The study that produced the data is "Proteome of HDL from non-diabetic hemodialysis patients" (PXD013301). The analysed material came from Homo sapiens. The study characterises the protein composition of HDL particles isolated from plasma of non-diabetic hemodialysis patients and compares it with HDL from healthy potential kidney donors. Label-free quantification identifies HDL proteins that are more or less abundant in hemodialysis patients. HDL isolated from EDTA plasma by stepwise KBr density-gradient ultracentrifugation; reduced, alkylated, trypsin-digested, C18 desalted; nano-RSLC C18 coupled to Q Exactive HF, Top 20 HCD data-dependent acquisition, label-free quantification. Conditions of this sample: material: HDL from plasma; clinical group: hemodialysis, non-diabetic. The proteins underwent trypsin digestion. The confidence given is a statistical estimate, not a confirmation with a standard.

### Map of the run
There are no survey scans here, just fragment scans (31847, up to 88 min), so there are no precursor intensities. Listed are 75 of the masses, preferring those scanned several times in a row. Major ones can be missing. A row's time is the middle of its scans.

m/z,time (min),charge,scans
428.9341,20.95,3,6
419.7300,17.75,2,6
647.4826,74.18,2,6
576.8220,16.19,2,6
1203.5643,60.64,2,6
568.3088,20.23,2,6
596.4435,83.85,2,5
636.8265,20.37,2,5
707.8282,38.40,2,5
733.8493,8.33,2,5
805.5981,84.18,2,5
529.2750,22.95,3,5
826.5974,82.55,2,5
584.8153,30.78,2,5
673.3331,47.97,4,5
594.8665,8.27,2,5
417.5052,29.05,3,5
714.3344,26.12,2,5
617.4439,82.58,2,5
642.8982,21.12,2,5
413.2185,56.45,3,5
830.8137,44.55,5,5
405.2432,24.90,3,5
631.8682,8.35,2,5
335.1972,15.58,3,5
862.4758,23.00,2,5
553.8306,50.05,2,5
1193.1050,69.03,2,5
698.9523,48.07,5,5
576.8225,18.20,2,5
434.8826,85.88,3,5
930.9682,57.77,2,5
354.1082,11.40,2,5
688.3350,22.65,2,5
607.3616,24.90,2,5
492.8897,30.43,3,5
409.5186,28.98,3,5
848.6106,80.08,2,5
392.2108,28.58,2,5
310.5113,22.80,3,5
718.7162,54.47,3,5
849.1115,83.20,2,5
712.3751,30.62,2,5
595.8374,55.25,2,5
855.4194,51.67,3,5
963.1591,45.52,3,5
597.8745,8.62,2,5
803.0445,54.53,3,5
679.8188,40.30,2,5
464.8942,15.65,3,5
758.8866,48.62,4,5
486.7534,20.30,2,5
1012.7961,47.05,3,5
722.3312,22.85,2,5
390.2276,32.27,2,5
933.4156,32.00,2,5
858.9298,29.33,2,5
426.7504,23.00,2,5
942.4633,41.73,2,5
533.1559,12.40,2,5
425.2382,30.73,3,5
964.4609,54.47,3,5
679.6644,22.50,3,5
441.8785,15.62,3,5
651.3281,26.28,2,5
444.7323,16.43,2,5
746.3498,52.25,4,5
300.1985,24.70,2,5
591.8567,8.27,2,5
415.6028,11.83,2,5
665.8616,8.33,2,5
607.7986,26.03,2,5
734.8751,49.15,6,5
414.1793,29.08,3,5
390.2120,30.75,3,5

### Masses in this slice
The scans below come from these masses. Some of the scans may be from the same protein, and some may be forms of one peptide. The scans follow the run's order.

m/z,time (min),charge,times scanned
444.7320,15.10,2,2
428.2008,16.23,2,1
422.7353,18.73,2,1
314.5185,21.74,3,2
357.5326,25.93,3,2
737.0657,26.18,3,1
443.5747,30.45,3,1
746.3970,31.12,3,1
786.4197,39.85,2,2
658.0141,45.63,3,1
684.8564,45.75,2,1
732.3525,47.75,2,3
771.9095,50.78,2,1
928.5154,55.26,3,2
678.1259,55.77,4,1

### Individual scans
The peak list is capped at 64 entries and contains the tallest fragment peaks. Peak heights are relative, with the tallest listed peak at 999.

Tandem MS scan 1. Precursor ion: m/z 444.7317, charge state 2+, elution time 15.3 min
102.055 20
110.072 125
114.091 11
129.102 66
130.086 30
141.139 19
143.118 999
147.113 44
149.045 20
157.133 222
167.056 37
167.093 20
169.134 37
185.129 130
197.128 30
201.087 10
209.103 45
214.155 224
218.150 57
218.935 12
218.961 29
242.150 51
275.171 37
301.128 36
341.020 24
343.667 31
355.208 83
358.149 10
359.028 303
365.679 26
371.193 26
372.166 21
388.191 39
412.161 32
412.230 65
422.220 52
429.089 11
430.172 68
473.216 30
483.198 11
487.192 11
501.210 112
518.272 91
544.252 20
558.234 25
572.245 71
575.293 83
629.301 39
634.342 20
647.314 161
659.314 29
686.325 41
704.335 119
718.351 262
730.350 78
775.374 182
Ranking:
* LAE(cam)YHAK (prob. 50%)
* LAEYH(cam)AK (prob. 15%)
The site of the modification is ambiguous.
Annotated peaks (best match):
110.072	immonium H
129.102	y1-H2O
130.086	y1-NH3
147.113	y1
157.133	a2
185.129	b2
218.150	y2
343.667	y5-H2O^2+
355.208	y3
371.193	b3
372.166	internal YHA
388.191	y6^2+
487.192	internal E(cam)YH
518.272	y4
558.234	internal AE(cam)YH
686.325	y5-H2O
704.335	y5
775.374	y6

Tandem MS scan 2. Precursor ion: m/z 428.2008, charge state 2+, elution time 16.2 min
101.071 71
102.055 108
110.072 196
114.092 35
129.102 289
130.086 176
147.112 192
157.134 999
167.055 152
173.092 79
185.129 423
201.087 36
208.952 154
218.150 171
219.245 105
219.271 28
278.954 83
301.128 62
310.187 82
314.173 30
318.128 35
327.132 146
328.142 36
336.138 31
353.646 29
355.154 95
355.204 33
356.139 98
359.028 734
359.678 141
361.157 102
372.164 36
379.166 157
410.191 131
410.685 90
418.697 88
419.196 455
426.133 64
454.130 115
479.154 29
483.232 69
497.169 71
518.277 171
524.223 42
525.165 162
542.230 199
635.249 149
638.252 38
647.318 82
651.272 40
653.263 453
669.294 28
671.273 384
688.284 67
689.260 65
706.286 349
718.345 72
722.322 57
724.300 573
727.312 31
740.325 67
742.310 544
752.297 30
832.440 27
Ranking:
* LAEYHAK plus an aluminium ion in place of three protons (+23.958 Da), site not determined (prob. 90%)
Annotated peaks:
110.072	immonium H
129.102	y1-H2O
130.086	y1-NH3
147.112	y1
157.134	a2
185.129	b2
218.150	y2
301.128	internal YH
327.132	y5-H2O^2+
336.138	y5^2+
355.204	y3
372.164	internal YHA
419.196	precursor-H2O^2+
454.130	internal E(al)YH
518.277	y4
525.165	internal AE(al)YH
638.252	b5
653.263	y5-H2O
671.273	y5
724.300	y6-H2O
742.310	y6

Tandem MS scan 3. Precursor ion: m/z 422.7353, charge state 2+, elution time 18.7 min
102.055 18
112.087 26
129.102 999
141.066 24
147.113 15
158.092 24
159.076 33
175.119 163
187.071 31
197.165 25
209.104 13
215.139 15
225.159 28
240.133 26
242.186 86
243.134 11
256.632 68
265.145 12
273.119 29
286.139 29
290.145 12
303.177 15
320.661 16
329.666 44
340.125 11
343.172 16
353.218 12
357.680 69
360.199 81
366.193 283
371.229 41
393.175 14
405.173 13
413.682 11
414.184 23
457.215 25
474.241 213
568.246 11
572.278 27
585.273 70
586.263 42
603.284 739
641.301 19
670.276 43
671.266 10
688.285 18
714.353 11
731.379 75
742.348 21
Ranking:
* LKENGGAR (prob. 99%)
Annotated peaks:
102.055	immonium E
112.087	immonium R-NH3
158.092	y1-NH3
175.119	y1
225.159	b2-NH3
242.186	b2
303.177	y3
343.172	y4-NH3
353.218	b3-H2O
357.680	y7-NH3^2+
360.199	y4
366.193	y7^2+
371.229	b3
457.215	y5-NH3
474.241	y5
585.273	y6-H2O
586.263	y6-NH3
603.284	y6
714.353	y7-NH3
731.379	y7

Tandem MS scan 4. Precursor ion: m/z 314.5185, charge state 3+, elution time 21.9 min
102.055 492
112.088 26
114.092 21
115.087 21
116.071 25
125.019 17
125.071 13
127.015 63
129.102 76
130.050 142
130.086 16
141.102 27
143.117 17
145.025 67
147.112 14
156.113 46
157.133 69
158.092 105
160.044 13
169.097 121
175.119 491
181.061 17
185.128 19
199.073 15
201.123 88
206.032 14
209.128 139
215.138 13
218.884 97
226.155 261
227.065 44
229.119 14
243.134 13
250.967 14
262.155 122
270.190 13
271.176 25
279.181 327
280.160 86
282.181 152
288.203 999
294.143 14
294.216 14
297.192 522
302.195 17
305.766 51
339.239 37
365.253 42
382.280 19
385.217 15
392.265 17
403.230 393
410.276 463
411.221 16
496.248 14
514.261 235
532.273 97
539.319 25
Ranking:
* KPALEDLR (prob. 99%)
Annotated peaks:
102.055	immonium E
112.088	immonium R-NH3
141.102	internal PA-CO
157.133	internal AL-CO
158.092	y1-NH3
169.097	internal PA
175.119	y1
185.128	internal AL
201.123	internal DL-CO
209.128	b2-NH3
215.138	internal LE-CO
226.155	b2
229.119	internal DL
243.134	internal LE
270.190	y2-H2O
271.176	y2-NH3
279.181	b3-H2O
282.181	internal PAL
288.203	y2
297.192	b3
382.280	a4
385.217	y3-H2O
392.265	b4-H2O
403.230	y3
410.276	b4
411.221	internal PALE
514.261	y4-H2O
532.273	y4
539.319	b5

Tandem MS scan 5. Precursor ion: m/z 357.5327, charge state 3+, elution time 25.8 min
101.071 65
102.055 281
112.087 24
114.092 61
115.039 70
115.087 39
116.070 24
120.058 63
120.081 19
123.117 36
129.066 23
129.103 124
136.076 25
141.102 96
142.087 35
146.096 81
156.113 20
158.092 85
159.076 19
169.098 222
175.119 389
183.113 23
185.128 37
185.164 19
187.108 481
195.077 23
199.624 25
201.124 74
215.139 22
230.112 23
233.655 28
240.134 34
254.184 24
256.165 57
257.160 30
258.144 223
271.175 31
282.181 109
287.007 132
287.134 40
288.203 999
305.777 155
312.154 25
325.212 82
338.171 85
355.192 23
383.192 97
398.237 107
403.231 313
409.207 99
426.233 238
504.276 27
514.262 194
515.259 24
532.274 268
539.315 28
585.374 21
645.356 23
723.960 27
Against scan 4, the neutral mass is about 129.04 Da heavier. The peaks in common include that scan's y1, y2, y3 and y4. Shifted by that mass: that scan's b2 to 355.192 (b3 here), b3 to 426.233 (b4 here), b4 to 539.315 (b5 here).
Ranking:
* AK(cm)PALEDLR (prob. 70%)
Annotated peaks:
102.055	immonium E
112.087	immonium R-NH3
158.092	y1-NH3
169.098	b3-H2O^2+
175.119	y1
185.128	internal AL
240.134	b2-H2O
258.144	b2
271.175	y2-NH3
282.181	internal PAL
288.203	y2
338.171	b3-NH3
355.192	b3
383.192	b7-H2O^2+
398.237	a4
403.231	y3
409.207	b4-NH3
426.233	b4
514.262	y4-H2O
532.274	y4
539.315	b5
645.356	y5

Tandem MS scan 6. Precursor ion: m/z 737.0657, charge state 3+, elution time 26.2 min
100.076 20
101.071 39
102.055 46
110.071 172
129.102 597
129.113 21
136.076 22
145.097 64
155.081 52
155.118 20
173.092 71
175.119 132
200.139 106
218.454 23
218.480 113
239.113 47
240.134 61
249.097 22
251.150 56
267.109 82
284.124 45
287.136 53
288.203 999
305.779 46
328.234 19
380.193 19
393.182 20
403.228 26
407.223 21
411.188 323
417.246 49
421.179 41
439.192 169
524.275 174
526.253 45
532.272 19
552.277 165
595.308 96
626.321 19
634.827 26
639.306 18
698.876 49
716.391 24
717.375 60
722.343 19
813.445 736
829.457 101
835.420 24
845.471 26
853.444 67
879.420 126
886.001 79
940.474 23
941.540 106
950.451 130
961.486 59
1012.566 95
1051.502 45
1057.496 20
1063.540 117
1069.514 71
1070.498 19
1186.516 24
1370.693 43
Compared with scan 4, the neutral mass is about 1267.64 Da heavier. Recurring here: that scan's y1, y2, y3 and y4.
Ranking:
* ATEHLSTLSEKAKPALEDLR (prob. 99%)
Annotated peaks:
102.055	immonium E
110.071	immonium H
129.113	immonium R
145.097	a2
155.081	b2-H2O
173.092	b2
175.119	y1
200.139	internal KA
239.113	internal EH-CO
249.097	internal EH-H2O
251.150	internal HL
267.109	internal EH
284.124	b3-H2O
288.203	y2
328.234	internal KAK
380.193	internal EHL
403.228	y3
407.223	y7^2+
421.179	b4-H2O
439.192	b4
526.253	b10-H2O^2+
532.272	y4
552.277	b5
634.827	b12^2+
639.306	b6
698.876	b13^2+
716.391	y6
722.343	b7-H2O
813.445	y7
829.457	y15^2+
853.444	b8
886.001	y16^2+
940.474	b9
941.540	y8
961.486	b18^2+
1051.502	b10-H2O
1069.514	b10

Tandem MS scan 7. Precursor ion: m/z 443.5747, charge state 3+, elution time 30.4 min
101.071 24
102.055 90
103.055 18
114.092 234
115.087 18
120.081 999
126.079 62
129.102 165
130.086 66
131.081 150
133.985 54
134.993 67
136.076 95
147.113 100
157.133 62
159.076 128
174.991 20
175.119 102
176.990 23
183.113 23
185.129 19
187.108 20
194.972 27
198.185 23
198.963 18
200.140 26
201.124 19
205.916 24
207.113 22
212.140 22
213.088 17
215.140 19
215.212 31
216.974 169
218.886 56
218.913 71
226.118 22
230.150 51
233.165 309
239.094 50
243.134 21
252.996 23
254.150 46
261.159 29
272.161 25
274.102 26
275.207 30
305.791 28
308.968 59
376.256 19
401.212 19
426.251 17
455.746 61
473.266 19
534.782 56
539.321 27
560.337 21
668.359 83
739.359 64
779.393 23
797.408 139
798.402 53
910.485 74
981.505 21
Ranking:
* FLSALEEYTKK (prob. 99%)
Annotated peaks:
102.055	immonium E
120.081	immonium F
129.102	y1-H2O
130.086	y1-NH3
131.081	internal SA-CO
136.076	immonium Y
147.113	y1
157.133	internal AL-CO
159.076	internal SA
183.113	internal LS-H2O
185.129	internal AL
201.124	internal LS
212.140	internal TK-H2O
215.140	internal LE-CO
230.150	internal TK
233.165	a2
243.134	internal LE
254.150	internal LSA-H2O
261.159	b2
272.161	internal LSA
275.207	y2
376.256	y3
401.212	b4-H2O
455.746	y7^2+
534.782	y9^2+
539.321	y4
668.359	y5
779.393	y6-H2O
797.408	y6
910.485	y7

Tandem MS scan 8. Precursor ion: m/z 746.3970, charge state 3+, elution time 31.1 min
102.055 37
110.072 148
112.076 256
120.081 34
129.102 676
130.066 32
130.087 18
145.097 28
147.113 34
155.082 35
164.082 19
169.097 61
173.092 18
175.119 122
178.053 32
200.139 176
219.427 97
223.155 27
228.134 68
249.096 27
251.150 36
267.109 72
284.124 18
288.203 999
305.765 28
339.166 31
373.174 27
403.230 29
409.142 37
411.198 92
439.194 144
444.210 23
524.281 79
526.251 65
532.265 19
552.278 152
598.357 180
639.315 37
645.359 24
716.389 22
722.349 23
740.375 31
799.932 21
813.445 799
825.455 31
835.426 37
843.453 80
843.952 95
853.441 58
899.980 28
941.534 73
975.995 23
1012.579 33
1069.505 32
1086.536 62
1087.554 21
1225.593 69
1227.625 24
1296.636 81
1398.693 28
Relative to scan 6, this peptide measures about 27.99 Da heavier. Recurring here: scan 6's b10, y1, y2, y3, y4, y6, y7 and y8. Shifted by that mass, divided by the ion's charge: that scan's y15^2+ to 843.453.
Ranking:
* ATEHLSTLSEK(fo)AKPALEDLR (prob. 60%)
* ATEHLSTLS(fo)EKAKPALEDLR (prob. 30%)
The site of the modification is ambiguous.
Annotated peaks (best match):
102.055	immonium E
110.072	immonium H
145.097	a2
155.082	b2-H2O
169.097	internal PA
173.092	b2
175.119	y1
200.139	internal AK
223.155	internal HL-CO
228.134	internal K(fo)A
249.096	internal EH-H2O
251.150	internal HL
267.109	internal EH
284.124	b3-H2O
288.203	y2
373.174	internal SEK(fo)
403.230	y3
411.198	a4
439.194	b4
444.210	internal SEK(fo)A
524.281	a5
526.251	b10-H2O^2+
532.265	y4
552.278	b5
639.315	b6
645.359	y5
716.389	y6
722.349	b7-H2O
799.932	y14^2+
813.445	y7
835.426	b8-H2O
843.453	y15^2+
843.952	y15^2+ 13C
853.441	b8
941.534	y8
1012.579	y9
1069.505	b10
1225.593	b11
1296.636	b12

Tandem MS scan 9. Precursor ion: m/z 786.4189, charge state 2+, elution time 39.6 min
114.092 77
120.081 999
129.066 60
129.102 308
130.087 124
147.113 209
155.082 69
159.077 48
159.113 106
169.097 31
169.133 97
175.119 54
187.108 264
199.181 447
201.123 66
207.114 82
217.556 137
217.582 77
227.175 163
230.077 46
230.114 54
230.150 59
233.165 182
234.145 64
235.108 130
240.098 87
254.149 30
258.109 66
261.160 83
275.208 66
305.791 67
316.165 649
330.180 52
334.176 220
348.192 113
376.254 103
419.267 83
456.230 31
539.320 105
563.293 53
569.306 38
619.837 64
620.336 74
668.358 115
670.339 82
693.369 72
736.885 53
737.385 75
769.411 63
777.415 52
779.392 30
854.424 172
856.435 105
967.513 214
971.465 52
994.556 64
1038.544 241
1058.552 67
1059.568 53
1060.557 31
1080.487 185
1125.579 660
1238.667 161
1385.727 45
Relative to scan 7, the neutral mass is about 243.12 Da heavier. Shared peaks include scan 7's y1, y2, y3, y4 and y5.
Ranking:
* VSFLSALE(cam)EYTKK (prob. 70%)
Annotated peaks:
120.081	immonium F
129.102	y1-H2O
130.087	y1-NH3
147.113	y1
159.077	internal SA
159.113	a2
169.097	b2-H2O
187.108	b2
201.123	internal LS
207.114	internal SF-CO
230.150	internal TK
233.165	internal FL-CO
235.108	internal SF
261.160	internal FL
275.208	y2
316.165	b3-H2O
330.180	internal SFL-H2O
334.176	b3
348.192	internal SFL
376.254	y3
539.320	y4
563.293	y9^2+
619.837	y10^2+
620.336	y10^2+ 13C
668.358	y5
693.369	y11^2+
736.885	y12^2+
737.385	y12^2+ 13C
777.415	precursor-H2O^2+
854.424	y6
967.513	y7
1038.544	y8
1125.579	y9
1238.667	y10
1385.727	y11

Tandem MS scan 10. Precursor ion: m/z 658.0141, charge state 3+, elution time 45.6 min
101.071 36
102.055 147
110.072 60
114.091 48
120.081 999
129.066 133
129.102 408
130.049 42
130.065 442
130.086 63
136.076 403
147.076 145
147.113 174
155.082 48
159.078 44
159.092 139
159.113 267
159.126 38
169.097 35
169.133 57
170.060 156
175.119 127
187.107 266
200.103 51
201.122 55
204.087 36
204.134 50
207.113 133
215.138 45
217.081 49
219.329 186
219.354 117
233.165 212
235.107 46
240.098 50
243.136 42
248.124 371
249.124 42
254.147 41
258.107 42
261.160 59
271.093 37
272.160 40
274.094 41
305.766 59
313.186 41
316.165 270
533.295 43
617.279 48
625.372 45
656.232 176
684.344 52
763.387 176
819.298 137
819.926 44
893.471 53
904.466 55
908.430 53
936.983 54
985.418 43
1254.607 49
Ranking:
* VSFLSALEEYTKKLN(deam)TQ (prob. 95%)
Annotated peaks:
101.071	immonium Q
102.055	immonium E
120.081	immonium F
129.066	y1-H2O
130.049	y1-NH3
136.076	immonium Y
147.076	y1
159.078	internal SA
159.113	a2
169.097	b2-H2O
187.107	b2
201.122	internal LS
207.113	internal SF-CO
215.138	internal LE-CO
217.081	internal N(deam)T
233.165	internal FL-CO
235.107	internal SF
243.136	internal LE
248.124	y2
261.160	internal FL
272.160	internal LSA
316.165	b3-H2O
684.344	y11^2+
763.387	y13^2+
819.926	y14^2+
893.471	y15^2+
904.466	b16-H2O^2+
936.983	y16^2+
1254.607	y10

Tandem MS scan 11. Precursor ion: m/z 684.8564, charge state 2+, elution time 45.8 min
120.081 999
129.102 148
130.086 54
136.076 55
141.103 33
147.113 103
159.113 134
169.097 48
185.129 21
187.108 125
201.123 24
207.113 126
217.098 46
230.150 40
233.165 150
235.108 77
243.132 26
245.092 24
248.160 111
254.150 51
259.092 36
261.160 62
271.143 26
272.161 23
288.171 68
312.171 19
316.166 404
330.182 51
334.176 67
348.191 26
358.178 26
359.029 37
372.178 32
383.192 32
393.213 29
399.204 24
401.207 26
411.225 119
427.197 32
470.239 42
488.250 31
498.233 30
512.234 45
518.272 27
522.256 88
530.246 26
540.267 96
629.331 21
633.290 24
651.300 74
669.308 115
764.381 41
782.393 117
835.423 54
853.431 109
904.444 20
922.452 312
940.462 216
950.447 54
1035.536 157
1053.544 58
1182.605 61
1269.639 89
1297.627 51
Ranking:
* VSFLS(-h2o)ALEEYTK (prob. 60%)
* VSFLSALE(-h2o)EYTK (prob. 25%)
The site of the modification is ambiguous.
Annotated peaks (best match):
120.081	immonium F
129.102	y1-H2O
130.086	y1-NH3
136.076	immonium Y
147.113	y1
159.113	a2
169.097	b2-H2O
185.129	internal AL
187.108	b2
207.113	internal SF-CO
217.098	internal SF-H2O
230.150	y2-H2O
233.165	internal FL-CO
235.108	internal SF
243.132	internal LE
248.160	y2
254.150	internal LS(-h2o)A
259.092	internal EE
261.160	internal FL
312.171	internal FLS(-h2o)-H2O
316.166	b3-H2O
330.182	internal FLS(-h2o)
334.176	b3
348.191	internal SFL
372.178	internal LEE
383.192	y6-NH3^2+
393.213	y3-H2O
411.225	y3
518.272	y9^2+
522.256	y4-H2O
540.267	y4
651.300	y5-H2O
669.308	y5
764.381	y6-H2O
782.393	y6
835.423	y7-H2O
853.431	y7
904.444	y8-H2O
922.452	y8
1035.536	y9
1182.605	y10
1269.639	y11

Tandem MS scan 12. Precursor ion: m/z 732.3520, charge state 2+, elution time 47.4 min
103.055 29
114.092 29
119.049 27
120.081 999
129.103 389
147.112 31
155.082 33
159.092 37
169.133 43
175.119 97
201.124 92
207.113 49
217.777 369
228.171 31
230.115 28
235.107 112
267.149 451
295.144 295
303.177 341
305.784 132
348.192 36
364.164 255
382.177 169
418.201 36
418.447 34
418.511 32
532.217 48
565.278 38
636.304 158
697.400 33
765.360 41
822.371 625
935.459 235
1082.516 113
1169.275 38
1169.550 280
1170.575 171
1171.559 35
Ranking:
* FFSFLGEAFDGAR (prob. 99%)
Annotated peaks:
120.081	immonium F
175.119	y1
207.113	internal FS-CO
235.107	internal FS
267.149	a2
295.144	b2
303.177	y3
348.192	internal SFL
364.164	b3-H2O
382.177	b3
418.201	y4
565.278	y5
636.304	y6
765.360	y7
822.371	y8
935.459	y9
1082.516	y10
1169.550	y11

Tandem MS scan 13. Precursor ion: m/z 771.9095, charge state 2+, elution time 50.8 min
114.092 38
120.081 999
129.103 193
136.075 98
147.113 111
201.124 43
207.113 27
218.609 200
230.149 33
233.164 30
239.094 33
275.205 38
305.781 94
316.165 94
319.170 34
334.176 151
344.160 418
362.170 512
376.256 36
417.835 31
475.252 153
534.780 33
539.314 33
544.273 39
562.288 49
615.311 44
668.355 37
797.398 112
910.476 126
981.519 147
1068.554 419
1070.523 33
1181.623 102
Relative to scan 7, the neutral mass is about 214.10 Da heavier. Recurring here: that scan's y1, y2, y3, y4, y5, y6, y7 and y9^2+. Moved by the same mass: that scan's b2 to 475.252 (b4 here).
Ranking:
* (fo)-VSFLSALEEYTKK (prob. 80%)
* VS(fo)FLSALEEYTKK (prob. 10%)
The site of the modification is ambiguous.
Annotated peaks (best match):
120.081	immonium F
129.103	y1-H2O
136.075	immonium Y
147.113	y1
201.124	internal LS
230.149	internal TK
275.205	y2
334.176	a3
344.160	b3-H2O
362.170	b3
376.256	y3
475.252	b4
534.780	y9^2+
539.314	y4
544.273	b5-H2O
562.288	b5
615.311	b6-H2O
668.355	y5
797.398	y6
910.476	y7
981.519	y8
1068.554	y9
1181.623	y10

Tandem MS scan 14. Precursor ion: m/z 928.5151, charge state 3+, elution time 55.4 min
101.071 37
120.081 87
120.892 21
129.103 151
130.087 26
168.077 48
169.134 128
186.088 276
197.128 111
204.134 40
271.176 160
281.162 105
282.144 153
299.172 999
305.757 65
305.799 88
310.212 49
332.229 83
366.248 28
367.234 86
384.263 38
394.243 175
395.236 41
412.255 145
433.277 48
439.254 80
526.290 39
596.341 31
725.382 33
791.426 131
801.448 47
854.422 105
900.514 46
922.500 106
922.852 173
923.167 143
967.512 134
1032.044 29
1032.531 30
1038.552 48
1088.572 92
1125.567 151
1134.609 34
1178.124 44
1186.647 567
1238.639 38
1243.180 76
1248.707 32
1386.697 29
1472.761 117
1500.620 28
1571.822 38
Ranking:
* QGLLPVLESFKVSFLSALEEYTK(cam)K (prob. 70%)
* QGLLPVLESFKVSFLSALEEYTKK(cam) (prob. 5%)
The site of the modification is ambiguous.
Annotated peaks (best match):
101.071	a1
120.081	immonium F
129.103	y1-H2O
130.087	y1-NH3
168.077	b2-H2O
169.134	internal PV-CO
186.088	b2
197.128	internal PV
271.176	a3
281.162	b3-H2O
282.144	b3-NH3
299.172	b3
310.212	internal LPV
332.229	y2
384.263	a4
394.243	b4-H2O
395.236	b4-NH3
412.255	b4
433.277	y3
439.254	internal PVLE
526.290	internal PVLES
596.341	y4
725.382	y5
854.422	y6
900.514	b17-NH3^2+
922.500	precursor-H2O^3+
922.852	precursor-NH3^3+
967.512	y7
1032.044	y17^2+
1038.552	y8
1088.572	y18^2+
1125.567	y9
1178.124	y20-NH3^2+
1186.647	y20^2+
1243.180	y21^2+
1472.761	y12
1571.822	y13

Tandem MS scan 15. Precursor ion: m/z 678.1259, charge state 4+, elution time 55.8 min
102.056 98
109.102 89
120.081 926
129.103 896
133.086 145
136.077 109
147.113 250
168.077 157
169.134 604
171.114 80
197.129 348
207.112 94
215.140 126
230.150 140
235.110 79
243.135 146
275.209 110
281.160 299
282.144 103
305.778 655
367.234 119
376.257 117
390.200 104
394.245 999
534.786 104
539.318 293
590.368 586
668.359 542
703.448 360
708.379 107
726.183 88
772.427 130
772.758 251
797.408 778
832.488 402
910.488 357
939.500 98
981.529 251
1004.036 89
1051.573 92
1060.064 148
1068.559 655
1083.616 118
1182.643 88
Compared with scan 7, the neutral mass is about 1380.77 Da heavier. Recurring here: that scan's y1, y2, y3, y4, y5, y6, y7 and y9^2+.
Ranking:
* (pyro)-QGLLPVLESFKVSFLSALEEYTKK (prob. 99%)
Annotated peaks:
102.056	immonium E
120.081	immonium F
129.103	y1-H2O
136.077	immonium Y
147.113	y1
169.134	internal PV-CO
171.114	internal GL
197.129	internal PV
207.112	internal SF-CO
215.140	internal LE-CO
230.150	internal TK
235.110	internal SF
243.135	internal LE
275.209	y2
282.144	b3
376.257	y3
390.200	y6-H2O^2+
534.786	y9^2+
539.318	y4
668.359	y5
708.379	y12^2+
772.427	y20^3+
772.758	y20^3+ 13C
797.408	y6
910.488	y7
981.529	y8
1051.573	y18-NH3^2+
1060.064	y18^2+
1068.559	y9

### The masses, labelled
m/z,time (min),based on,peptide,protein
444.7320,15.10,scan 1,LAE(cam)YHAK (uncertain),"APOA1, if the peptide is right"
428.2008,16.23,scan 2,"LAEYHAK and an aluminium ion in place of three protons (+23.958 Da), position not fixed by the fragments",APOA1
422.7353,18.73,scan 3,LKENGGAR,APOA1
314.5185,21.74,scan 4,KPALEDLR,APOA1
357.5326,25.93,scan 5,AK(cm)PALEDLR (uncertain),"APOA1, if the peptide is right"
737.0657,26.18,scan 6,ATEHLSTLSEKAKPALEDLR,APOA1
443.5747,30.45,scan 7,FLSALEEYTKK,APOA1
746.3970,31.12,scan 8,ATEHLSTLSEK(fo)AKPALEDLR (site uncertain),APOA1
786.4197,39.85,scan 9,VSFLSALE(cam)EYTKK (uncertain),"APOA1, if the peptide is right"
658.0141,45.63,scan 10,VSFLSALEEYTKKLN(deam)TQ,APOA1
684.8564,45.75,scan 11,VSFLS(-h2o)ALEEYTK (site uncertain),APOA1
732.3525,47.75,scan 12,FFSFLGEAFDGAR,SAA1 (or a close relative)
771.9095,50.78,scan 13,(fo)-VSFLSALEEYTKK (site uncertain),APOA1
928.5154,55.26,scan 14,QGLLPVLESFKVSFLSALEEYTK(cam)K (uncertain),"APOA1, if the peptide is right"
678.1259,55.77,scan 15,(pyro)-QGLLPVLESFKVSFLSALEEYTKK,APOA1

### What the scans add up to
- Scans 2, 3, 4, 6, 7, 8, 10, 11, 13 and 15: 9 peptides of Apolipoprotein A-I (APOA1, P02647). These scans cover residues 205-267 of its 267 residues. Scans 1, 5, 9 and 14 may belong here too.